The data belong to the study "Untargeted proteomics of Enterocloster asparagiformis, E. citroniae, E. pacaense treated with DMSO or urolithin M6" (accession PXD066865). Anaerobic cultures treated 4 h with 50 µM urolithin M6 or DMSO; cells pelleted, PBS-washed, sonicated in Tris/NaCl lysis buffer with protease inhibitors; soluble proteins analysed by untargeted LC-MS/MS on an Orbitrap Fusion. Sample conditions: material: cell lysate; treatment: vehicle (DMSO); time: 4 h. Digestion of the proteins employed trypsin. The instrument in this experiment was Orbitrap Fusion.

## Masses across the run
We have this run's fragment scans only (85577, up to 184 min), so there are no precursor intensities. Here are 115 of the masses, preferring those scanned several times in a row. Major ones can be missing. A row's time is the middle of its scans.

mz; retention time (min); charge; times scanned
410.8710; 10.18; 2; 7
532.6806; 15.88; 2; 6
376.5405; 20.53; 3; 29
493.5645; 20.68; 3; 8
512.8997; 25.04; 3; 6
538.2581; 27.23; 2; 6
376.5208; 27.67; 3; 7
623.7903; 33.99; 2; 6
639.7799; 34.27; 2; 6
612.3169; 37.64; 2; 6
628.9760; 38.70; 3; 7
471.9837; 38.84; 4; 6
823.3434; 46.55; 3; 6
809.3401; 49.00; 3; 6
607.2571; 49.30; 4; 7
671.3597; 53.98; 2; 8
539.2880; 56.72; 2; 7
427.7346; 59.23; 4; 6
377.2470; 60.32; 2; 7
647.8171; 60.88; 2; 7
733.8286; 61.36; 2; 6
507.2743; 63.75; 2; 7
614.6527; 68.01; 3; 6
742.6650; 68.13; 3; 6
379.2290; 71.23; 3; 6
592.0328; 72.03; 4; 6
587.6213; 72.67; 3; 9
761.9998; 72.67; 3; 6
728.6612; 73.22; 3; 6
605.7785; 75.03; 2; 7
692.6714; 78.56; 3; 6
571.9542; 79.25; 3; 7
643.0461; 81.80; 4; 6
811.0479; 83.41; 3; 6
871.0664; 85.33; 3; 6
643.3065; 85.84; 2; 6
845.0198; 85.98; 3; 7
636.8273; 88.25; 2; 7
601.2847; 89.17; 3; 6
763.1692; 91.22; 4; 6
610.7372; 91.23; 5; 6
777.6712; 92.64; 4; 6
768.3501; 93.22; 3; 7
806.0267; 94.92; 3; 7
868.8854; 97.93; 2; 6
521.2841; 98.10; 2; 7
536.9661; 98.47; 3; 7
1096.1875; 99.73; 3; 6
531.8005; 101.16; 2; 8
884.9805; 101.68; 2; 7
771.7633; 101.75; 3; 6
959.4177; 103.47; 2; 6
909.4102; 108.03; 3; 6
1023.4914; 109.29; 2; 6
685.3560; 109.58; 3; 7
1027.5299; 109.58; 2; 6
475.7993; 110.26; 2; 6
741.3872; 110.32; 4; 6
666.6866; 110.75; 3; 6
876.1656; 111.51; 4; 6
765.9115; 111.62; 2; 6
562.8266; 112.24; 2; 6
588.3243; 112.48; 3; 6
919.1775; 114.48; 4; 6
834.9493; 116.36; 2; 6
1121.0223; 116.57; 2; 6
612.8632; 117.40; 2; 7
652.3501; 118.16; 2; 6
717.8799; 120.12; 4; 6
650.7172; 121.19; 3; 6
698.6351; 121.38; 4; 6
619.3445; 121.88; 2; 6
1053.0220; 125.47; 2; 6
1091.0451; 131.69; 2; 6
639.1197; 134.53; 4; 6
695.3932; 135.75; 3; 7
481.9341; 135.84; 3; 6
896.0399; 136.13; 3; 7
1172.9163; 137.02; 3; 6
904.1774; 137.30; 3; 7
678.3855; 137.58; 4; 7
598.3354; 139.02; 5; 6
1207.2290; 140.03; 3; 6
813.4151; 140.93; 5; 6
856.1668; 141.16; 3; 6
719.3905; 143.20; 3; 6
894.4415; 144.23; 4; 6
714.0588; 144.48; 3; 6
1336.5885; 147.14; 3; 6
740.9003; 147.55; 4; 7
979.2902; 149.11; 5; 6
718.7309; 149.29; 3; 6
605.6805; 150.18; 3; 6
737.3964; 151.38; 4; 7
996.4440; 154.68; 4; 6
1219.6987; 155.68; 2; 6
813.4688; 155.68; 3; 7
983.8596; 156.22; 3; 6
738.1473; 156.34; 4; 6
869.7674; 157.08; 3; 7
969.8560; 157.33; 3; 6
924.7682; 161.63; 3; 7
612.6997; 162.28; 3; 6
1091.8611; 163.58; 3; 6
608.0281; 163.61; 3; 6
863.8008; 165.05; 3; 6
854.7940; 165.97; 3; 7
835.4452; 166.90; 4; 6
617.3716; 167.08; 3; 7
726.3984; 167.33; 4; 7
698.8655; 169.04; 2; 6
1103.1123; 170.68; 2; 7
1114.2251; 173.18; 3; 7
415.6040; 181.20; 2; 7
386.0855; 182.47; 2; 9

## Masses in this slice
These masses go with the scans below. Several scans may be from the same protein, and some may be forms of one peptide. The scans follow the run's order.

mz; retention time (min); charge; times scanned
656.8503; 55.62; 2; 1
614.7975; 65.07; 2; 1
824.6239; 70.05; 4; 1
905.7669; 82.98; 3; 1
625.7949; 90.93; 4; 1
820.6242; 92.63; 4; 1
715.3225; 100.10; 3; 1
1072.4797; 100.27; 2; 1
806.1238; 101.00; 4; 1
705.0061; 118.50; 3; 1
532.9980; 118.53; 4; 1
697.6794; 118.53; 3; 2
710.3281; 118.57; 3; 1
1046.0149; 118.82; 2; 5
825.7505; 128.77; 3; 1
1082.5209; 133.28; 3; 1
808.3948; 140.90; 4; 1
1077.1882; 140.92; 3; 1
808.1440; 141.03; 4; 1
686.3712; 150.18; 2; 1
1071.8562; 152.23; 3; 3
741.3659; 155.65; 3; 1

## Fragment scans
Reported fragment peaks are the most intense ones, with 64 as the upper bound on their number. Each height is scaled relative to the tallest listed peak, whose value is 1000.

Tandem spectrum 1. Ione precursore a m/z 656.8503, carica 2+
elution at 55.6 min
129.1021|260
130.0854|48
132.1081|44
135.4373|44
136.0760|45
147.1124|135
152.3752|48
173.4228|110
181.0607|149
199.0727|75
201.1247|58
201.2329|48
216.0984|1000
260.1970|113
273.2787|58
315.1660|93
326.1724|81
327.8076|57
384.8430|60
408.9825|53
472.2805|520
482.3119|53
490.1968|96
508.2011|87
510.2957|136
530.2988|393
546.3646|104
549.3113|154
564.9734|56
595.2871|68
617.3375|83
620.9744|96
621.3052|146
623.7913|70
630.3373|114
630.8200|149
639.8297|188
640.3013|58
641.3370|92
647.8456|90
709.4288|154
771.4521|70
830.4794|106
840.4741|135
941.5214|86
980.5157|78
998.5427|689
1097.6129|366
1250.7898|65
Peptide call: SQVGTMYGTLKK, high, 99%
Protein: NifU-like protein involved in Fe-S cluster formation (ABID13_005589, A0A3E2V2F5, Enterocloster citroniae)
Annotation:
y1	147.1124
y5	546.3646
y6	709.4288
y7	840.4741
y8	941.5214
y9	998.5427
y10	1097.6129
y10(2+)	549.3113
b2	216.0984
b3	315.1660
y1-H2O	129.1021
y1-NH3	130.0854
y9-H2O	980.5157
b2-NH3	199.0727
precursor-H2O(2+)	647.8456
imm. Y	136.0760

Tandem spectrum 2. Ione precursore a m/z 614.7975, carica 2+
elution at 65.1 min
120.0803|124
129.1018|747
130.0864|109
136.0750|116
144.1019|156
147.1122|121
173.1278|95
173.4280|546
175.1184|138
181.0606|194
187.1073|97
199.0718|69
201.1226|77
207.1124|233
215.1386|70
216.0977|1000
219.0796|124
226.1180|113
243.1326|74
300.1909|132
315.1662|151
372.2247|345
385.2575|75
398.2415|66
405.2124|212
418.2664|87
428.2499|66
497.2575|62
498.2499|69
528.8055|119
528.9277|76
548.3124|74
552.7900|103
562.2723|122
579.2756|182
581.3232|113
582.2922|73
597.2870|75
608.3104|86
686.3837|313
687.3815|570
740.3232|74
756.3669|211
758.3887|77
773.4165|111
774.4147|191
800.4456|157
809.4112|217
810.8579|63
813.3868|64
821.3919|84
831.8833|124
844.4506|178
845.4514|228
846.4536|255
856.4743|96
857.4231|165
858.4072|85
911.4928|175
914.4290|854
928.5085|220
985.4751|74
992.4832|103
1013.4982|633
Against scan 1, the neutral mass is about 84.11 Da lighter. Recurring here: scan 1's b2, b3 and y1. Moved by the same mass: that scan's y9 to 914.4290 (y8 here), y10 to 1013.4982 (y9 here).
Peptide call: SQVGT[Formyl]M[Oxidation]YGTLK, medium, 75%; alternatively SQVGTM[Oxidation]YGT[Formyl]LK, very low, 10%
The peaks do not settle the modification site.
Protein: NifU-like protein involved in Fe-S cluster formation (ABID13_005589, A0A3E2V2F5, Enterocloster citroniae)
Annotation for the leading candidate:
y1	147.1122
y4	418.2664
y5	581.3232
y8	914.4290
y9	1013.4982
b2	216.0977
b3	315.1662
y1-H2O	129.1018
y1-NH3	130.0864
y9-H2O(2+)	498.2499
y10-H2O(2+)	562.2723
b2-NH3	199.0718
imm. Y	136.0750

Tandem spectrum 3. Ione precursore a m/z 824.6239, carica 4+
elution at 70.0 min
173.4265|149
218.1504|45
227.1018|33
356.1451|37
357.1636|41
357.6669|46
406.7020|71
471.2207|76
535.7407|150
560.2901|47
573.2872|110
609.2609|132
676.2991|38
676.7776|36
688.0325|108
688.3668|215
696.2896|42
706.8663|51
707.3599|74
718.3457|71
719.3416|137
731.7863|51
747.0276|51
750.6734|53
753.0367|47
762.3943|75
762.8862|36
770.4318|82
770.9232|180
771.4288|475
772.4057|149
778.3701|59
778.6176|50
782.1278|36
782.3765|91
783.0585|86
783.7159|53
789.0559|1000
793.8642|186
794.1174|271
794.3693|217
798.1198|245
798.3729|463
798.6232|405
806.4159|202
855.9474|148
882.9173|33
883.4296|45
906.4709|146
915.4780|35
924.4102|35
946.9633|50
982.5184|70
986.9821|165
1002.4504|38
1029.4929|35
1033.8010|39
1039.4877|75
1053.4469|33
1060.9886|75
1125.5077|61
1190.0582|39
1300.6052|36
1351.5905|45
Peptide call: [+42.0106]-M[+15.9949]IYSHEVEEM[+15.9949]C[+58.0055]TVAQGVHHGAAPIPEEAK, fairly high, 90%
Protein: NifU-like protein involved in Fe-S cluster formation (ABID13_005589, A0A3E2V2F5, Enterocloster citroniae)
Annotation:
y2	218.1504
y5	573.2872
y10	982.5184
y11(2+)	560.2901
y14(2+)	706.8663
y16(2+)	806.4159
y17(2+)	855.9474
y18(2+)	906.4709
y19(2+)	986.9821

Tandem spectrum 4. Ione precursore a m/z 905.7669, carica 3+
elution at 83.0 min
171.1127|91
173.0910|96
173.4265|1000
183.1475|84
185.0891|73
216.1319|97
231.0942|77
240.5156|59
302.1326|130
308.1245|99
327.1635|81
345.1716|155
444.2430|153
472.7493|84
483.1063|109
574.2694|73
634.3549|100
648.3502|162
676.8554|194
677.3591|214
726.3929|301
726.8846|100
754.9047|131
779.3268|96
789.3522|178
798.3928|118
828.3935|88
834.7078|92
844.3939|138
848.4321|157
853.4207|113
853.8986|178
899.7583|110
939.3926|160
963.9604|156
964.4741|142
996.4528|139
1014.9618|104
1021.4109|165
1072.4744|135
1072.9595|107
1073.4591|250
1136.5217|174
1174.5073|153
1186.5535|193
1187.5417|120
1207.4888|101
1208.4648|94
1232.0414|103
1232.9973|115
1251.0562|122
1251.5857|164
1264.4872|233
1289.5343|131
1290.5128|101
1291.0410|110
Peptide call: SKEVKDISGLTHGVGWC[+58.0055]APQQGAC[+58.0055]K, fairly high, 90%
Protein: NifU-like protein involved in Fe-S cluster formation (ABID13_005589, A0A3E2V2F5, Enterocloster citroniae)
Annotation:
y2	308.1245
y7	789.3522
y9	1021.4109
y10	1207.4888
y11	1264.4872
y14(2+)	779.3268
y19(2+)	1014.9618
y20(2+)	1072.4744
y21(2+)	1136.5217
b2	216.1319
b3	345.1716
b3(2+)	173.0910
b4	444.2430
b9(2+)	472.7493
b12(2+)	648.3502
b13(2+)	676.8554
b14(2+)	726.3929
b15(2+)	754.9047
b18(2+)	963.9604
b3-H2O	327.1635
precursor-H2O(3+)	899.7583
b13(2+)+i	677.3591

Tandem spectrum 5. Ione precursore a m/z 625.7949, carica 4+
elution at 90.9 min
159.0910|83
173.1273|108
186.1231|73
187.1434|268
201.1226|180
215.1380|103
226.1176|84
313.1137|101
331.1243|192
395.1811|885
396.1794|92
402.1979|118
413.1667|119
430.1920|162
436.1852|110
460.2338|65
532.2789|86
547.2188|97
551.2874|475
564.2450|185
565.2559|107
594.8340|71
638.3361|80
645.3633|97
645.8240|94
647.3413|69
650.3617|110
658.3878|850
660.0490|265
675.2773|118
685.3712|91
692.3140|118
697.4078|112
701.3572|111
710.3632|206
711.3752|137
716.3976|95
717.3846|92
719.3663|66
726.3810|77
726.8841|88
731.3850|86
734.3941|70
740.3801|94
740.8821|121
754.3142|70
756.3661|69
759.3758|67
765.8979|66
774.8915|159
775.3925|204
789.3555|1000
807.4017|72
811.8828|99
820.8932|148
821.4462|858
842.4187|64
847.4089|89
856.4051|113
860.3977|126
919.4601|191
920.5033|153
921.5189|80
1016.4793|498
Relative to scan 4, this peptide measures about 215.13 Da lighter. Shared peaks include that scan's y7. Shifted by that mass, divided by the ion's charge: scan 4's b15(2+) to 647.3413 (b13(2+) here), b18(2+) to 856.4051 (b16(2+) here).
Peptide call: EVKDISGLTHGVGWC[+58.0055]APQQGAC[+58.0055]K, fairly high, 90%
Protein: NifU-like protein involved in Fe-S cluster formation (ABID13_005589, A0A3E2V2F5, Enterocloster citroniae)
Annotation:
y4	436.1852
y5	564.2450
y6	692.3140
y7	789.3555
y7(2+)	395.1811
y8	860.3977
b13(2+)	647.3413
b14(2+)	740.3801
b15(2+)	820.8932
b16(2+)	856.4051
y5-NH3	547.2188
y6-NH3	675.2773
b7-H2O	711.3752
b10-NH3(2+)	532.2789
b13-H2O(2+)	638.3361
b14-H2O(2+)	731.3850
b15-H2O(2+)	811.8828
b16-H2O(2+)	847.4089
a2	201.1226
imm. W	159.0910
b14(2+)+i	740.8821

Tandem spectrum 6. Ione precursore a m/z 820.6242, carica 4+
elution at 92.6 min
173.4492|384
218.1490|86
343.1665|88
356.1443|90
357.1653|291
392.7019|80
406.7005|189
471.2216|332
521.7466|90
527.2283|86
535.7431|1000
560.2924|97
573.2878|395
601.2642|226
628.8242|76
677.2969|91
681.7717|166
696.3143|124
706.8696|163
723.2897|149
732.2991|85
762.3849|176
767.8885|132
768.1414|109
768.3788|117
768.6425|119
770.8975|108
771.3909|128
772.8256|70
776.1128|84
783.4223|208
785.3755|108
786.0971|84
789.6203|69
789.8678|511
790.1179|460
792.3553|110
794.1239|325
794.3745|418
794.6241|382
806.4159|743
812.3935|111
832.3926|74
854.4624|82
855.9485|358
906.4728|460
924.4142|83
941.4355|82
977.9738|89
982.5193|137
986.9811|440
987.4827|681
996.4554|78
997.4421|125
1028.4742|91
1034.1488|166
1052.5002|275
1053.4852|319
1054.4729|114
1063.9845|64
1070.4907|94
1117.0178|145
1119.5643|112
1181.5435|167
Relative to scan 3, the neutral mass is about 16.00 Da lighter. The peaks in common include that scan's y5, y10, y11(2+), y14(2+), y16(2+), y17(2+), y18(2+) and y19(2+).
Peptide call: [+42.0106]-M[+15.9949]IYSHEVEEMC[+58.0055]TVAQGVHHGAAPIPEEAK, fairly high, 90%
Protein: NifU-like protein involved in Fe-S cluster formation (ABID13_005589, A0A3E2V2F5, Enterocloster citroniae)
Annotation:
y2	218.1490
y5	573.2878
y7	783.4223
y8	854.4624
y10	982.5193
y11(2+)	560.2924
y12(2+)	628.8242
y14(2+)	706.8696
y15(2+)	770.8975
y16(2+)	806.4159
y17(2+)	855.9485
y18(2+)	906.4728
y19(2+)	986.9811
y20(2+)	1052.5002
y21(2+)	1117.0178
y22(2+)	1181.5435
y15-NH3(2+)	762.3849
y19-H2O(2+)	977.9738
PEE internal	356.1443
y19(2+)+i	987.4827

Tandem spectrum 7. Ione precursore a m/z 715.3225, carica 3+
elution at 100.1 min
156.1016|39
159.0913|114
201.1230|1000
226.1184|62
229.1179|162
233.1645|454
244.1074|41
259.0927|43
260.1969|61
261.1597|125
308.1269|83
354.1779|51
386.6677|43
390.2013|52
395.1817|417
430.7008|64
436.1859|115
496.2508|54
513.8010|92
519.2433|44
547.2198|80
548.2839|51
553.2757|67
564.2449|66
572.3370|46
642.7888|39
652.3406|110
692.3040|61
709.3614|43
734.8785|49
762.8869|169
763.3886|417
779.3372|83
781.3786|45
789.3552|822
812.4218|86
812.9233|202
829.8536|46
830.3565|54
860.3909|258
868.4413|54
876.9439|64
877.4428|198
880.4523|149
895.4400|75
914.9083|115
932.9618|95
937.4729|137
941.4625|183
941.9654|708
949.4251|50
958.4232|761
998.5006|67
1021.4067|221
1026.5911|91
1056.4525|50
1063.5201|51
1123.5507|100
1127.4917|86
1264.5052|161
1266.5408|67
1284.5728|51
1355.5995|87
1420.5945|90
Against scan 5, this peptide measures about 356.20 Da lighter. Recurring here: scan 5's y4, y5, y6, y7, y7(2+) and y8. Shifted by that mass, divided by the ion's charge: that scan's b15(2+) to 642.7888 (b12(2+) here).
Peptide call: DISGLTHGVGWC[+58.0055]APQQGAC[+58.0055]K, fairly high, 90%
Protein: NifU-like protein involved in Fe-S cluster formation (ABID13_005589, A0A3E2V2F5, Enterocloster citroniae)
Annotation:
y2	308.1269
y4	436.1859
y5	564.2449
y6	692.3040
y7	789.3552
y7(2+)	395.1817
y8	860.3909
y8(2+)	430.7008
y9	1021.4067
y11	1264.5052
y13	1420.5945
y14(2+)	779.3372
y15(2+)	829.8536
y17(2+)	914.9083
y18(2+)	958.4232
b2	229.1179
b8	781.3786
b9	880.4523
b10	937.4729
b11	1123.5507
b12	1284.5728
b12(2+)	642.7888
b13	1355.5995
y5-NH3	547.2198
y7-NH3(2+)	386.6677
y18-H2O(2+)	949.4251
b11-H2O(2+)	553.2757
a2	201.1230
PQ internal	226.1184
GW internal	244.1074
PQQ internal	354.1779
imm. W	159.0913
y15(2+)+i	830.3565

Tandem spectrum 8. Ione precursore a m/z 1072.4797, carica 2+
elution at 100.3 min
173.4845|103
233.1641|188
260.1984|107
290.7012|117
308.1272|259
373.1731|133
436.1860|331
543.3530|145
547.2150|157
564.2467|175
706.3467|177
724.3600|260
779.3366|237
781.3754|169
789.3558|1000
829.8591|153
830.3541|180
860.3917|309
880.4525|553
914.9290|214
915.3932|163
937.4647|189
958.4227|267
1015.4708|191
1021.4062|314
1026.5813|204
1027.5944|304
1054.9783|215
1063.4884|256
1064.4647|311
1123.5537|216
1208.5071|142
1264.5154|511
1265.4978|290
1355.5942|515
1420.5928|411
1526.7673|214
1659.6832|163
The same neutral mass as scan 7, in a different charge state and at about the same time. The peaks in common include scan 7's y7, y8, y9, y11, y13, y14(2+), y15(2+) and y18(2+).
Peptide call: DISGLTHGVGWC[+58.0055]APQQGAC[+58.0055]K, fairly high, 90%
Protein: NifU-like protein involved in Fe-S cluster formation (ABID13_005589, A0A3E2V2F5, Enterocloster citroniae)
Annotation:
y2	308.1272
y4	436.1860
y5	564.2467
y7	789.3558
y8	860.3917
y9	1021.4062
y11	1264.5154
y13	1420.5928
y14(2+)	779.3366
y15(2+)	829.8591
y18(2+)	958.4227
b4	373.1731
b7	724.3600
b8	781.3754
b9	880.4525
b10	937.4647
b11	1123.5537
b13	1355.5942
y5-NH3	547.2150
b7-H2O	706.3467
precursor-H2O(2+)	1063.4884
y15(2+)+i	830.3541

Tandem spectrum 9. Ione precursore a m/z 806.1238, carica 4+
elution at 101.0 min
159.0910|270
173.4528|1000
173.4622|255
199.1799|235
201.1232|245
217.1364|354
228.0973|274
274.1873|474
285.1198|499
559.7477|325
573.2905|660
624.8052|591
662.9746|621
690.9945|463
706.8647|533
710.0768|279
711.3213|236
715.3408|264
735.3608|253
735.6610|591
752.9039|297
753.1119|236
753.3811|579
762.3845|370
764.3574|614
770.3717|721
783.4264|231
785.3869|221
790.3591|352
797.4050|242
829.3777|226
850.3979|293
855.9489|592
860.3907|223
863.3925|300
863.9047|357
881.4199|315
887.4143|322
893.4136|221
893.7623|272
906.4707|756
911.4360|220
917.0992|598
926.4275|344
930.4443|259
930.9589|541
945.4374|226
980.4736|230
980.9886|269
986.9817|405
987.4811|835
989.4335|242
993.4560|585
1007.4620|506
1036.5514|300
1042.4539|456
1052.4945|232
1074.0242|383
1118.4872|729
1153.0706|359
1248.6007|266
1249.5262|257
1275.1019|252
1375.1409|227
Against scan 6, this peptide measures about 58.00 Da lighter. Recurring here: that scan's y5, y7, y14(2+), y17(2+), y18(2+), y19(2+) and y20(2+).
Peptide call: MIYSHEVEEMC[+58.0055]TVAQGVHHGAAPIPEEAK, fairly high, 90%
Protein: NifU-like protein involved in Fe-S cluster formation (ABID13_005589, A0A3E2V2F5, Enterocloster citroniae)
Annotation:
y5	573.2905
y7	783.4264
y14(2+)	706.8647
y17(2+)	855.9489
y18(2+)	906.4707
y19(2+)	986.9817
y20(2+)	1052.4945
b7	860.3907
b8	989.4335
b9	1118.4872
b9(2+)	559.7477
b10	1249.5262
y2-NH3	201.1232
y15-NH3(2+)	762.3845
y16-H2O(2+)	797.4050
a2	217.1364
y19(2+)+i	987.4811

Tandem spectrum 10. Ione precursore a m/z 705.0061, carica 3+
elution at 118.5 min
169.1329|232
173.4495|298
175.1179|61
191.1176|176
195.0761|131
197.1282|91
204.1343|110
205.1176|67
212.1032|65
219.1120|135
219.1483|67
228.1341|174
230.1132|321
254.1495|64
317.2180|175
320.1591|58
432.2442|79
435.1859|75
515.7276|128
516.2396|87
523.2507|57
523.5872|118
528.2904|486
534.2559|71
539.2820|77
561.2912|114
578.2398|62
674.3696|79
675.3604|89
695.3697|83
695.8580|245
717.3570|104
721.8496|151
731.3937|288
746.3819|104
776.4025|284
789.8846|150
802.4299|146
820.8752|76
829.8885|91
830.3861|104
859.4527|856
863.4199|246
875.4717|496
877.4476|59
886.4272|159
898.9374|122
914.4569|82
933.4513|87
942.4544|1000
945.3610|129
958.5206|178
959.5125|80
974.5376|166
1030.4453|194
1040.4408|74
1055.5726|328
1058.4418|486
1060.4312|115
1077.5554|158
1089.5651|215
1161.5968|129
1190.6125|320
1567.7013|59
Peptide call: TQSAFSEDGLPVGAGLEDLGK, carrying a sodium ion in place of a proton (+21.982 Da) at an undetermined site, fairly high, 90%
Protein: NifU-like protein involved in Fe-S cluster formation (ABID13_005589, A0A3E2V2F5, Enterocloster citroniae)
Annotation:
y2	204.1343
y3	317.2180
y4	432.2442
y5	561.2912
y6	674.3696
y7	731.3937
y8	802.4299
y9	859.4527
y10	958.5206
y11	1055.5726
y11(2+)	528.2904
y16(2+)	789.8846
y17(2+)	863.4199
y18(2+)	898.9374
y19(2+)	942.4544
b2	230.1132
b9	945.3610
b10	1058.4418
y19-H2O(2+)	933.4513
b2-H2O	212.1032
a10	1030.4453
PV-CO internal	169.1329
AF-CO internal	191.1176
PV internal	197.1282
AF internal	219.1120
VGA internal	228.1341
PVG internal	254.1495

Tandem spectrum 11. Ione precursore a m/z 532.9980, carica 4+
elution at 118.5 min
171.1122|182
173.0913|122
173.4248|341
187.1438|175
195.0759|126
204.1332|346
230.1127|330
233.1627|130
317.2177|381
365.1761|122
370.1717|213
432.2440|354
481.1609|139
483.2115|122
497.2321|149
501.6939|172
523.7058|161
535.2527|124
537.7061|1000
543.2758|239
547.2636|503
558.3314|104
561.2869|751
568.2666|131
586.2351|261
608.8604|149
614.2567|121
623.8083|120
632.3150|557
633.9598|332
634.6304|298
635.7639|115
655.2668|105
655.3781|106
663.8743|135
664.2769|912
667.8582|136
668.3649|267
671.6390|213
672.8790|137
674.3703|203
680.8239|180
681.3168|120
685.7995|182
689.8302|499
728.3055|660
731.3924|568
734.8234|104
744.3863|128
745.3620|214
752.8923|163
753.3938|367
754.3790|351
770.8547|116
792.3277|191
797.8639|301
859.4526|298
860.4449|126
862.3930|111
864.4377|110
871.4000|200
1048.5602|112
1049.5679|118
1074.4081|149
Relative to scan 10, the neutral mass is about 15.97 Da heavier. Shared peaks include scan 10's b2, y2, y3, y4, y5, y6, y7 and y9. Moved by the same mass, divided by the ion's charge: scan 10's b10 to 1074.4081, y16(2+) to 797.8639, y17(2+) to 871.4000.
Peptide call: TQSAFSEDGLPVGAGLEDLGK with a calcium ion in place of two protons (+37.947 Da); the site is not settled, fairly high, 90%
Protein: NifU-like protein involved in Fe-S cluster formation (ABID13_005589, A0A3E2V2F5, Enterocloster citroniae)
Annotation:
y2	204.1332
y3	317.2177
y4	432.2440
y5	561.2869
y6	674.3703
y7	731.3924
y9	859.4526
y14(2+)	689.8302
y16(2+)	797.8639
y17(2+)	871.4000
b2	230.1127
b5	535.2527
b10	1074.4081
y5-H2O	543.2758
y14-H2O(2+)	680.8239
y14-NH3(2+)	681.3168
y17-H2O(2+)	862.3930
b4-H2O	370.1717

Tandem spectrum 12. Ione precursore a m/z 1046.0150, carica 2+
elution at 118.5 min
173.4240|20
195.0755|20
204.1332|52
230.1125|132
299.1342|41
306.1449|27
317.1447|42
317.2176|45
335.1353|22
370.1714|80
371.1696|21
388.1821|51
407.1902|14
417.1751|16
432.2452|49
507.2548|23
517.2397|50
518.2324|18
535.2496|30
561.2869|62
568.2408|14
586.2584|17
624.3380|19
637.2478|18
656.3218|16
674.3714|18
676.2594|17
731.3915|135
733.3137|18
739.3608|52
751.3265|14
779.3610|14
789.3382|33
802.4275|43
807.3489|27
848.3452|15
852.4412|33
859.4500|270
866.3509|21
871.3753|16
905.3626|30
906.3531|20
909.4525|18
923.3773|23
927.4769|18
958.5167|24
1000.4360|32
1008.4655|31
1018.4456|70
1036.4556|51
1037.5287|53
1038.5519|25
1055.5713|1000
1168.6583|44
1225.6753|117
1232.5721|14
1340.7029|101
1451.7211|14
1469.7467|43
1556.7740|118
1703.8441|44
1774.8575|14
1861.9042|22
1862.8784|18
Against scan 10, this peptide measures about 21.98 Da lighter. Recurring here: scan 10's y4, y5, y6, y7, y8, y9, y10 and y11. Moved by the same mass: scan 10's b9 to 923.3773, b10 to 1036.4556.
Peptide call: TQSAFSEDGLPVGAGLEDLGK, high, 99%
Protein: NifU-like protein involved in Fe-S cluster formation (ABID13_005589, A0A3E2V2F5, Enterocloster citroniae)
Annotation:
y2	204.1332
y3	317.2176
y4	432.2452
y5	561.2869
y6	674.3714
y7	731.3915
y8	802.4275
y9	859.4500
y10	958.5167
y11	1055.5713
y12	1168.6583
y13	1225.6753
y14	1340.7029
y15	1469.7467
y16	1556.7740
y17	1703.8441
y19	1861.9042
b2	230.1125
b3	317.1447
b4	388.1821
b5	535.2496
b7	751.3265
b8	866.3509
b9	923.3773
b10	1036.4556
b12	1232.5721
y11-NH3	1038.5519
y15-H2O	1451.7211
b3-H2O	299.1342
b4-H2O	370.1714
b5-H2O	517.2397
b7-H2O	733.3137
b8-H2O	848.3452
b9-H2O	905.3626
b9-NH3	906.3531
b10-H2O	1018.4456
a5	507.2548
a10	1008.4655
SAF internal	306.1449

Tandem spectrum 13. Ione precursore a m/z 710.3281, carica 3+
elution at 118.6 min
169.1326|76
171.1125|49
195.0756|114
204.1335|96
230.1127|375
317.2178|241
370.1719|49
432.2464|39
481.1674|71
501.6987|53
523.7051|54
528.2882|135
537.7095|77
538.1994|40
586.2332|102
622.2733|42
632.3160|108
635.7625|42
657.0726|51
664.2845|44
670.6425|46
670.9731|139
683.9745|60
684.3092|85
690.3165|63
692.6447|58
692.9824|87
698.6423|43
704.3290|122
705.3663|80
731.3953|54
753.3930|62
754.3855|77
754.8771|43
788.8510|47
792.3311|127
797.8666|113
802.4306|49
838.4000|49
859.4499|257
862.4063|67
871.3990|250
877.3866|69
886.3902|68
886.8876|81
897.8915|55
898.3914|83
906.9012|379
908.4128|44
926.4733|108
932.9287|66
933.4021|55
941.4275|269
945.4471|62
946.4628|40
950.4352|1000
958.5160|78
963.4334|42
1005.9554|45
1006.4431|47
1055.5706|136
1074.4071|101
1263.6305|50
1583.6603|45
Same neutral mass and time as scan 11, whose b10, y2, y3, y4, y7, y9, y16(2+) and y17(2+) are here too. So it is probably the same peptide, although on its own this scan gives no match.
Peptide call: none found

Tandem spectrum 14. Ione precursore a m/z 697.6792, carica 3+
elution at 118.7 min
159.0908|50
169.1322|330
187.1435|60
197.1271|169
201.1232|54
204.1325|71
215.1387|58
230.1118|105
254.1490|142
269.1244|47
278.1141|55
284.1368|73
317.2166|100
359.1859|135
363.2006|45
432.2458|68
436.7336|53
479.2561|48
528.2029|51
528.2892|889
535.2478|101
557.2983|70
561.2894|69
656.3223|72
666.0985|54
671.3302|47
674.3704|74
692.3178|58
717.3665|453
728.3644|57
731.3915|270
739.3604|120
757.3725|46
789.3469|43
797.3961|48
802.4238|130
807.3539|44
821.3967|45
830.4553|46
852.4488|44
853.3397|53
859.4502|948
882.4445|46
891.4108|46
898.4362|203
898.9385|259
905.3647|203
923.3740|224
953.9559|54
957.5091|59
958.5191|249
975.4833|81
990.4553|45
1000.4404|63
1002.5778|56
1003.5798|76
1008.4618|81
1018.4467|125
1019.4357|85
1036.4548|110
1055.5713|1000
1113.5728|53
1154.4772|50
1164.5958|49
Same neutral mass as scan 12, in a different charge state and at about the same time. Recurring here: scan 12's y4, y5, y6, y7, y8, y9, y10 and y11.
Peptide call: TQSAFSEDGLPVGAGLEDLGK, high, 99%
Protein: NifU-like protein involved in Fe-S cluster formation (ABID13_005589, A0A3E2V2F5, Enterocloster citroniae)
Annotation:
y2	204.1325
y3	317.2166
y4	432.2458
y5	561.2894
y6	674.3704
y7	731.3915
y8	802.4238
y9	859.4502
y10	958.5191
y11	1055.5713
y11(2+)	528.2892
b2	230.1118
b5	535.2478
b9	923.3740
b10	1036.4548
b9-H2O	905.3647
b10-H2O	1018.4467
b10-NH3	1019.4357
a10	1008.4618
PV-CO internal	169.1322
PV internal	197.1271
PVG internal	254.1490

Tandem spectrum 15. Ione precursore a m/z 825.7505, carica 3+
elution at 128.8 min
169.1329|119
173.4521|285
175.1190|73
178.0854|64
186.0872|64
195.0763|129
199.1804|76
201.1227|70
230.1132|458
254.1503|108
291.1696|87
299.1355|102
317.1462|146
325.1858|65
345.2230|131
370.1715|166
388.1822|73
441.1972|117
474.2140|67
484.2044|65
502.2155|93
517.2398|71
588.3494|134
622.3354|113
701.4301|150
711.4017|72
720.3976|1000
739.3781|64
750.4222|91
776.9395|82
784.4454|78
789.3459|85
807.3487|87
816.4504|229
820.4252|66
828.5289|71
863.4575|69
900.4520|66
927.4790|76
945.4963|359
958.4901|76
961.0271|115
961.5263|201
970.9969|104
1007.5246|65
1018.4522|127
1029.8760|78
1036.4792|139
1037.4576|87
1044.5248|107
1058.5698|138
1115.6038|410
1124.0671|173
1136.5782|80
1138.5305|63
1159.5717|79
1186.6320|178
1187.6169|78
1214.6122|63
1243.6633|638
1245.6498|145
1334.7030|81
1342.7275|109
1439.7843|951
Compared with scan 14, the neutral mass is about 384.21 Da heavier. Recurring here: scan 14's b2. Moved by the same mass: that scan's y2 to 588.3494 (y5 here), y3 to 701.4301 (y6 here), y4 to 816.4504 (y7 here), y5 to 945.4963 (y8 here), y6 to 1058.5698 (y9 here).
Peptide call: TQSAFSEDGLPVGAGLEDLGK[Carboxymethyl]GLR, medium, 75%
Protein: NifU-like protein involved in Fe-S cluster formation (ABID13_005589, A0A3E2V2F5, Enterocloster citroniae), if the peptide is right
Annotation:
y1	175.1190
y3	345.2230
y5	588.3494
y6	701.4301
y7	816.4504
y8	945.4963
y9	1058.5698
y10	1115.6038
y11	1186.6320
y12	1243.6633
y12(2+)	622.3354
y13	1342.7275
y14	1439.7843
y14(2+)	720.3976
y15(2+)	776.9395
y18(2+)	927.4790
y19(2+)	970.9969
y20(2+)	1044.5248
y23(2+)	1187.6169
b2	230.1132
b3	317.1462
b4	388.1822
y14-H2O(2+)	711.4017
b3-H2O	299.1355
b4-H2O	370.1715
b5-H2O	517.2398
b10-H2O	1018.4522
GAG internal	186.0872
PVG internal	254.1503
PVGA internal	325.1858

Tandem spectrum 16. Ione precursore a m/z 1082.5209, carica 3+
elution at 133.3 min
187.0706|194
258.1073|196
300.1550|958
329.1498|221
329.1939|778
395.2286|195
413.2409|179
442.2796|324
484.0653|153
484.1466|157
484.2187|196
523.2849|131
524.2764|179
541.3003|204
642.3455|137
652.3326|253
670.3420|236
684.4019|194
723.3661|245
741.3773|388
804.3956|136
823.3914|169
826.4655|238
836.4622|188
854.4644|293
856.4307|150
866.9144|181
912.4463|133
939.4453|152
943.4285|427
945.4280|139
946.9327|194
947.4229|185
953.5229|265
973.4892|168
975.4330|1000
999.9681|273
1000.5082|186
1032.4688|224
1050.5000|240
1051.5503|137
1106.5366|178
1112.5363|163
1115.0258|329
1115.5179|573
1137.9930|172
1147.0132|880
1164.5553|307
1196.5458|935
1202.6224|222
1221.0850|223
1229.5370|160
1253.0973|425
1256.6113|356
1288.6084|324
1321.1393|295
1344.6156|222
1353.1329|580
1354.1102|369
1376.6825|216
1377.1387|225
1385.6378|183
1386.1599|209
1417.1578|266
Peptide call: EGIIQEALVETIGC[+58.0055]SGM[+15.9949]THSAAM[+15.9949]AAEILPGR, fairly high, 90%
Protein: NifU-like protein involved in Fe-S cluster formation (ABID13_005589, A0A3E2V2F5, Enterocloster citroniae)
Annotation:
y3	329.1939
y4	442.2796
y6	684.4019
y8	826.4655
y12	1202.6224
y18(2+)	946.9327
y19(2+)	975.4330
y22(2+)	1147.0132
y23(2+)	1196.5458
y24(2+)	1253.0973
y25(2+)	1288.6084
y26(2+)	1353.1329
y27(2+)	1417.1578
b2	187.0706
b3	300.1550
b4	413.2409
b5	541.3003
b6	670.3420
b7	741.3773
b8	854.4644
b9	953.5229
y19-CH4SO(2+)	943.4285
y22-H2O(2+)	1137.9930
y23-CH4SO(2+)	1164.5553
y25-CH4SO(2+)	1256.6113
y26-CH4SO(2+)	1321.1393
y26-NH3(2+)	1344.6156
b4-H2O	395.2286
b5-H2O	523.2849
b5-NH3	524.2764
b6-H2O	652.3326
b7-H2O	723.3661
b8-H2O	836.4622
a6	642.3455
QE internal	258.1073

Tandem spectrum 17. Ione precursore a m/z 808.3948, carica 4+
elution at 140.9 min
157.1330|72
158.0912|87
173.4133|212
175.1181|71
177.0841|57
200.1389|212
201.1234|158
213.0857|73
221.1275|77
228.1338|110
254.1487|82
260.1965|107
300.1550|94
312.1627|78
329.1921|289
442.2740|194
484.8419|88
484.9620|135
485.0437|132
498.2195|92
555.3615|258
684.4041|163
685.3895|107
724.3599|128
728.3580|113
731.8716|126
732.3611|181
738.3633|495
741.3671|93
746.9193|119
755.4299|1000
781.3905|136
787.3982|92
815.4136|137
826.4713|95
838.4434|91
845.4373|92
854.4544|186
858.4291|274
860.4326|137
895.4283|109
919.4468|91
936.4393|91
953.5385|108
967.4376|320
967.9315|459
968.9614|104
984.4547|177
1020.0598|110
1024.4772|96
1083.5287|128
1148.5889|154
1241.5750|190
Peptide call: EGIIQEALVETIGC[+58.0055]SGMTHSAAM[+15.9949]AAEILPGR isolated at M+1, low, 50%; alternatively EGIIQEALVETIGC[+58.0055]SGM[+15.9949]THSAAMAAEILPGR isolated at M+1, low, 40%
The peaks do not settle the modification site.
Protein: NifU-like protein involved in Fe-S cluster formation (ABID13_005589, A0A3E2V2F5, Enterocloster citroniae)
Annotation for the leading candidate:
y1	175.1181
y3	329.1921
y4	442.2740
y5	555.3615
y6	684.4041
y7	755.4299
y8	826.4713
y17(2+)	858.4291
y19(2+)	967.4376
b3	300.1550
b7	741.3671
b8	854.4544
b9	953.5385
y1-NH3	158.0912
y3-NH3	312.1627
b7-NH3	724.3599
y19(2+)+i	967.9315

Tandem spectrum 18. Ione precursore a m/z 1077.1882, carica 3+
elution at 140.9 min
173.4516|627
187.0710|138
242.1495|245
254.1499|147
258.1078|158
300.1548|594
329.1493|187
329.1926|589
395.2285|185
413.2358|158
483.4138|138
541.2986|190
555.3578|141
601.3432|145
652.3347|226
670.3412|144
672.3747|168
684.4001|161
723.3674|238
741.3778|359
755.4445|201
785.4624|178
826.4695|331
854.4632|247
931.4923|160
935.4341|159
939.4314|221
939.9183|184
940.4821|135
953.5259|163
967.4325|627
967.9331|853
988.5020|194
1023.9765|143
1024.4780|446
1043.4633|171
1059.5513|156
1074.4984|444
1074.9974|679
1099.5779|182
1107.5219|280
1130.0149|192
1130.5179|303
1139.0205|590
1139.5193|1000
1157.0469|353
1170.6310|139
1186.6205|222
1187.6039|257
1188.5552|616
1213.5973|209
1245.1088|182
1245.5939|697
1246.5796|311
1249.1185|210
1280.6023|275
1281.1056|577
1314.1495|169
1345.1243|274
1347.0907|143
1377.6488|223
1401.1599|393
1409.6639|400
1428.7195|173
Compared with scan 16, the neutral mass is about 16.00 Da lighter. The peaks in common include scan 16's b5, b6, b7, b8, b9, y3, y6 and y8. Shifted by that mass, divided by the ion's charge: scan 16's y12 to 1186.6205, y19(2+) to 967.4325, y22(2+) to 1139.0205, y23(2+) to 1188.5552, y24(2+) to 1245.1088.
Peptide call: EGIIQEALVETIGC[+58.0055]SGM[+15.9949]THSAAMAAEILPGR, fairly high, 90%
Protein: NifU-like protein involved in Fe-S cluster formation (ABID13_005589, A0A3E2V2F5, Enterocloster citroniae)
Annotation:
y3	329.1926
y5	555.3578
y6	684.4001
y7	755.4445
y8	826.4695
y11	1099.5779
y12	1186.6205
y19(2+)	967.4325
y20(2+)	1023.9765
y21(2+)	1074.4984
y22(2+)	1139.0205
y23(2+)	1188.5552
y24(2+)	1245.1088
y25(2+)	1280.6023
y26(2+)	1345.1243
b2	187.0710
b3	300.1548
b4	413.2358
b5	541.2986
b6	670.3412
b7	741.3778
b8	854.4632
b9	953.5259
y9-NH3	940.4821
y19-CH4SO(2+)	935.4341
y22-H2O(2+)	1130.0149
y22-NH3(2+)	1130.5179
b4-H2O	395.2285
b6-H2O	652.3347
b7-H2O	723.3674
IQ internal	242.1495
QE internal	258.1078
y19(2+)+i	967.9331
y21(2+)+i	1074.9974
y22(2+)+i	1139.5193
y25(2+)+i	1281.1056

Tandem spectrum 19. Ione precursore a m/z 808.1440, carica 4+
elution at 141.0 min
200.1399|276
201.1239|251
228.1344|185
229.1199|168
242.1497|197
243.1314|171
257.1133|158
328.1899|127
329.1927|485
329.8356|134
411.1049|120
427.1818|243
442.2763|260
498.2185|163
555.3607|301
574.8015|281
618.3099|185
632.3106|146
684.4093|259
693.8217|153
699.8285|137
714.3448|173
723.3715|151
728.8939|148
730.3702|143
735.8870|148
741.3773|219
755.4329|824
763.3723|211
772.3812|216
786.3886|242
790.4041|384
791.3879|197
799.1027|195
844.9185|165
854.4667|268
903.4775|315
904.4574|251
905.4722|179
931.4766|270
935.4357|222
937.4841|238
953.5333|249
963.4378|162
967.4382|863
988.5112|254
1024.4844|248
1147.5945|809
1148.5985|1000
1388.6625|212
The same neutral mass as scan 18, in a different charge state and at about the same time. A modification may sit on another residue here, which would move the fragments between the two sites. The peaks in common include that scan's b7, b8, b9, y3, y5, y6, y7 and y19(2+).
Peptide call: EGIIQEALVETIGC[+58.0055]SGMTHSAAM[+15.9949]AAEILPGR, medium, 65%; alternatively EGIIQEALVETIGC[+58.0055]SGM[+15.9949]THSAAMAAEILPGR, very low, 25%
The peaks do not settle the modification site.
Protein: NifU-like protein involved in Fe-S cluster formation (ABID13_005589, A0A3E2V2F5, Enterocloster citroniae)
Annotation for the leading candidate:
y3	329.1927
y4	442.2763
y5	555.3607
y6	684.4093
y7	755.4329
y15(2+)	786.3886
y19(2+)	967.4382
b7	741.3773
b8	854.4667
b9	953.5333
y19-CH4SO(2+)	935.4357
b7-H2O	723.3715

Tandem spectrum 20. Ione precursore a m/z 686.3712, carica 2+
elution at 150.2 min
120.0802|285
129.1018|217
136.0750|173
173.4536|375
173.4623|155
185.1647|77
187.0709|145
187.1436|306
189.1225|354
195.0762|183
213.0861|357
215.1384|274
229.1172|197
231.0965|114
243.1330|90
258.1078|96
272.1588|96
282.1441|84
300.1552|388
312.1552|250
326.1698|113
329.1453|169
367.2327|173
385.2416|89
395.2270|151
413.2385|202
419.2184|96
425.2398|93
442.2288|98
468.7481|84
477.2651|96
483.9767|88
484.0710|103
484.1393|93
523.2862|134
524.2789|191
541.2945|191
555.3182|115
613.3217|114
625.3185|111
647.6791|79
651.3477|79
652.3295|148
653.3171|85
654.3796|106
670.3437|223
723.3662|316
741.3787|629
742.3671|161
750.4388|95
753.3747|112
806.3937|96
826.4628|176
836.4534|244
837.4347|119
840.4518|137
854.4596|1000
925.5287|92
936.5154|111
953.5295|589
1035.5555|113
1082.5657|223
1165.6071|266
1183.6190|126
Relative to scan 18, this peptide measures about 1857.81 Da lighter. Shared peaks include that scan's b2, b3, b4, b5, b6, b7, b8 and b9.
Peptide call: EGIIQEALVETIG, high, 99%
Protein: NifU-like protein involved in Fe-S cluster formation (ABID13_005589, A0A3E2V2F5, Enterocloster citroniae)
Annotation:
y2	189.1225
y4	419.2184
b2	187.0709
b3	300.1552
b4	413.2385
b5	541.2945
b6	670.3437
b7	741.3787
b8	854.4596
b9	953.5295
b10	1082.5657
b11	1183.6190
b3-H2O	282.1441
b4-H2O	395.2270
b5-H2O	523.2862
b6-H2O	652.3295
b6-NH3	653.3171
b7-H2O	723.3662
b8-H2O	836.4534
b8-NH3	837.4347
b11-H2O	1165.6071
a3	272.1588
a4	385.2416
a8	826.4628
a9	925.5287
TI-CO internal	187.1436
ET-H2O internal	213.0861
TI internal	215.1384
VE internal	229.1172
ET internal	231.0965
QE internal	258.1078
QEA internal	329.1453
IQEA internal	442.2288

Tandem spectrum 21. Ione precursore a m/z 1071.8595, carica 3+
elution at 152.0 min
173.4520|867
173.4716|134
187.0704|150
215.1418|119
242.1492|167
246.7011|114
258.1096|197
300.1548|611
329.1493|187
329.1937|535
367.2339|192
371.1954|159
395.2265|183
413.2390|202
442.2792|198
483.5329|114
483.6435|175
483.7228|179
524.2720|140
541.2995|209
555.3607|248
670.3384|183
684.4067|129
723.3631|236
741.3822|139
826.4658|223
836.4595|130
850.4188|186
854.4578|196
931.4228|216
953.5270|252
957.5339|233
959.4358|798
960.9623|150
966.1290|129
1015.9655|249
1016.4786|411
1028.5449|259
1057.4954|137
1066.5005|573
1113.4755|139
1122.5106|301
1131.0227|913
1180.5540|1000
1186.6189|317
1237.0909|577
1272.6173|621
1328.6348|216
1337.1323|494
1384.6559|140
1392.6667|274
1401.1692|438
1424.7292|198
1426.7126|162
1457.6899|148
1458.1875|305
Against scan 18, the neutral mass is about 15.99 Da lighter. Recurring here: that scan's b7, b8, b9, y3, y5, y6, y8 and y12. Shifted by that mass, divided by the ion's charge: scan 18's y19(2+) to 959.4358, y20(2+) to 1015.9655, y21(2+) to 1066.5005, y22(2+) to 1131.0227, y23(2+) to 1180.5540.
Peptide call: EGIIQEALVETIGC[+58.0055]SGMTHSAAMAAEILPGR, fairly high, 90%
Protein: NifU-like protein involved in Fe-S cluster formation (ABID13_005589, A0A3E2V2F5, Enterocloster citroniae)
Annotation:
y3	329.1937
y4	442.2792
y5	555.3607
y6	684.4067
y8	826.4658
y9	957.5339
y10	1028.5449
y12	1186.6189
y14	1424.7292
y17(2+)	850.4188
y19(2+)	959.4358
y20(2+)	1015.9655
y21(2+)	1066.5005
y22(2+)	1131.0227
y23(2+)	1180.5540
y24(2+)	1237.0909
y25(2+)	1272.6173
y26(2+)	1337.1323
y27(2+)	1401.1692
y28(2+)	1457.6899
b2	187.0704
b3	300.1548
b4	413.2390
b5	541.2995
b6	670.3384
b7	741.3822
b8	854.4578
b9	953.5270
y21-H2O(2+)	1057.4954
y22-NH3(2+)	1122.5106
y26-NH3(2+)	1328.6348
y27-NH3(2+)	1392.6667
b4-H2O	395.2265
b5-NH3	524.2720
b7-H2O	723.3631
b8-H2O	836.4595
IQ internal	242.1492
QE internal	258.1096
y28(2+)+i	1458.1875

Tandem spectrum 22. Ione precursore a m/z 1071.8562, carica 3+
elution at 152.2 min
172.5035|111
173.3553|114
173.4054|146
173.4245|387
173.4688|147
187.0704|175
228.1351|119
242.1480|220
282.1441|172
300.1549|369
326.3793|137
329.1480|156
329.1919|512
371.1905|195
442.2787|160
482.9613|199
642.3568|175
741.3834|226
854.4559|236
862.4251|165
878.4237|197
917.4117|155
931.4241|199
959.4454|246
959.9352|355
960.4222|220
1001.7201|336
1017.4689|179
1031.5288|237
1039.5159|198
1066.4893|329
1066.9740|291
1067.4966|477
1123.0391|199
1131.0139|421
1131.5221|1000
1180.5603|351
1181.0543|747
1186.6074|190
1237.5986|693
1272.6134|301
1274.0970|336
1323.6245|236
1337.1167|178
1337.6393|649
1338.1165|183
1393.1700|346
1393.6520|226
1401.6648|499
Same precursor as scan 21 and at about the same time. The peaks in common include that scan's y4, y12, y19(2+), y21(2+), y22(2+), y23(2+), y25(2+) and y26(2+).
Peptide call: EGIIQEALVETIGC[+58.0055]SGMTHSAAMAAEILPGR, fairly high, 90%
Protein: NifU-like protein involved in Fe-S cluster formation (ABID13_005589, A0A3E2V2F5, Enterocloster citroniae)
Annotation:
y3	329.1919
y4	442.2787
y12	1186.6074
y19(2+)	959.4454
y21(2+)	1066.4893
y22(2+)	1131.0139
y23(2+)	1180.5603
y25(2+)	1272.6134
y26(2+)	1337.1167
b2	187.0704
b3	300.1549
b7	741.3834
b8	854.4559
b3-H2O	282.1441
IQE internal	371.1905
y22(2+)+i	1131.5221
y23(2+)+i	1181.0543

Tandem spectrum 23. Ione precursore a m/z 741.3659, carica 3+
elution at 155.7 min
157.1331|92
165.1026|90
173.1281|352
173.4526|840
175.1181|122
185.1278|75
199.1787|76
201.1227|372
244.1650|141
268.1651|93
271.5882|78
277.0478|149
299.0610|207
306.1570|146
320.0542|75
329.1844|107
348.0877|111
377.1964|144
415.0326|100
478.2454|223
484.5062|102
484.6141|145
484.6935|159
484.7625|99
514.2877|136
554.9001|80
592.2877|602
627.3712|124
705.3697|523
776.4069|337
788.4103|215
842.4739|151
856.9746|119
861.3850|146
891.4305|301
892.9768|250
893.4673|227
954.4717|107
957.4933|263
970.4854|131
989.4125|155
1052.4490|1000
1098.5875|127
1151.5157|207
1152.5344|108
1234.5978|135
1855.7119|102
Peptide call: TVLEALNTDLVC[+58.0055]DAINTAMR isolated at M+1, fairly high, 90%
Protein: NifU-like protein involved in Fe-S cluster formation (ABID13_005589, A0A3E2V2F5, Enterocloster citroniae)
Annotation:
y1	175.1181
y2	306.1570
y3	377.1964
y4	478.2454
y5	592.2877
y6	705.3697
y7	776.4069
y8	891.4305
y9	1052.4490
y10	1151.5157
b2	201.1227
b5	514.2877
b6	627.3712
b9	957.4933
a2	173.1281
AL-CO internal	157.1331
AL internal	185.1278
C[+58.0055]D internal	277.0478
LNT internal	329.1844
C[+58.0055]DA internal	348.0877

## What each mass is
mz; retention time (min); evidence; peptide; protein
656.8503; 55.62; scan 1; SQVGTMYGTLKK; NifU-like protein involved in Fe-S cluster formation (A0A3E2V2F5)
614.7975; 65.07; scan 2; SQVGT[Formyl]M[Oxidation]YGTLK (site uncertain); NifU-like protein involved in Fe-S cluster formation (A0A3E2V2F5)
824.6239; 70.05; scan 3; [+42.0106]-M[+15.9949]IYSHEVEEM[+15.9949]C[+58.0055]TVAQGVHHGAAPIPEEAK; NifU-like protein involved in Fe-S cluster formation (A0A3E2V2F5)
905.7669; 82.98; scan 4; SKEVKDISGLTHGVGWC[+58.0055]APQQGAC[+58.0055]K; NifU-like protein involved in Fe-S cluster formation (A0A3E2V2F5)
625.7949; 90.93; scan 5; EVKDISGLTHGVGWC[+58.0055]APQQGAC[+58.0055]K; NifU-like protein involved in Fe-S cluster formation (A0A3E2V2F5)
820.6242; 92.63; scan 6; [+42.0106]-M[+15.9949]IYSHEVEEMC[+58.0055]TVAQGVHHGAAPIPEEAK; NifU-like protein involved in Fe-S cluster formation (A0A3E2V2F5)
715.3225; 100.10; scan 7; DISGLTHGVGWC[+58.0055]APQQGAC[+58.0055]K; NifU-like protein involved in Fe-S cluster formation (A0A3E2V2F5)
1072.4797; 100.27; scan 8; DISGLTHGVGWC[+58.0055]APQQGAC[+58.0055]K; NifU-like protein involved in Fe-S cluster formation (A0A3E2V2F5)
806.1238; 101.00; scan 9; MIYSHEVEEMC[+58.0055]TVAQGVHHGAAPIPEEAK; NifU-like protein involved in Fe-S cluster formation (A0A3E2V2F5)
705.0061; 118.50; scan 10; TQSAFSEDGLPVGAGLEDLGK with a sodium ion in place of a proton (+21.982 Da) (unlocalised); NifU-like protein involved in Fe-S cluster formation (A0A3E2V2F5)
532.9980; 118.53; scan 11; TQSAFSEDGLPVGAGLEDLGK plus a calcium ion in place of two protons (+37.947 Da), site not determined; NifU-like protein involved in Fe-S cluster formation (A0A3E2V2F5)
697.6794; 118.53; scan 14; TQSAFSEDGLPVGAGLEDLGK; NifU-like protein involved in Fe-S cluster formation (A0A3E2V2F5)
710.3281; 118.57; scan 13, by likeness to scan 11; TQSAFSEDGLPVGAGLEDLGK with a calcium ion in place of two protons (+37.947 Da) (unlocalised); NifU-like protein involved in Fe-S cluster formation (A0A3E2V2F5)
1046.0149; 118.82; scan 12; TQSAFSEDGLPVGAGLEDLGK; NifU-like protein involved in Fe-S cluster formation (A0A3E2V2F5)
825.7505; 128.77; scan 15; TQSAFSEDGLPVGAGLEDLGK[Carboxymethyl]GLR (uncertain); NifU-like protein involved in Fe-S cluster formation (A0A3E2V2F5), if the peptide is right
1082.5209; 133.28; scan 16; EGIIQEALVETIGC[+58.0055]SGM[+15.9949]THSAAM[+15.9949]AAEILPGR; NifU-like protein involved in Fe-S cluster formation (A0A3E2V2F5)
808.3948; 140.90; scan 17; EGIIQEALVETIGC[+58.0055]SGMTHSAAM[+15.9949]AAEILPGR isolated at M+1 (site uncertain); NifU-like protein involved in Fe-S cluster formation (A0A3E2V2F5)
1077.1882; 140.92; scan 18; EGIIQEALVETIGC[+58.0055]SGM[+15.9949]THSAAMAAEILPGR; NifU-like protein involved in Fe-S cluster formation (A0A3E2V2F5)
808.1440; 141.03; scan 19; EGIIQEALVETIGC[+58.0055]SGMTHSAAM[+15.9949]AAEILPGR (site uncertain); NifU-like protein involved in Fe-S cluster formation (A0A3E2V2F5)
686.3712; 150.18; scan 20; EGIIQEALVETIG; NifU-like protein involved in Fe-S cluster formation (A0A3E2V2F5)
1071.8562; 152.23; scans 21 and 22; EGIIQEALVETIGC[+58.0055]SGMTHSAAMAAEILPGR; NifU-like protein involved in Fe-S cluster formation (A0A3E2V2F5)
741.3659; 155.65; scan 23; TVLEALNTDLVC[+58.0055]DAINTAMR isolated at M+1; NifU-like protein involved in Fe-S cluster formation (A0A3E2V2F5)

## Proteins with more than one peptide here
- Scans 1, 2, 3, 4, 5, 6, 7, 8, 9, 10, 11, 12, 14, 16, 17, 18, 19, 20, 21, 22 and 23: 10 peptides of NifU-like protein involved in Fe-S cluster formation (ABID13_005589, A0A3E2V2F5, Enterocloster citroniae). These scans cover residues 1-29, 33-57, 64-114, 125-145 and 149-160 of its 230 residues. Scan 15 may belong here too.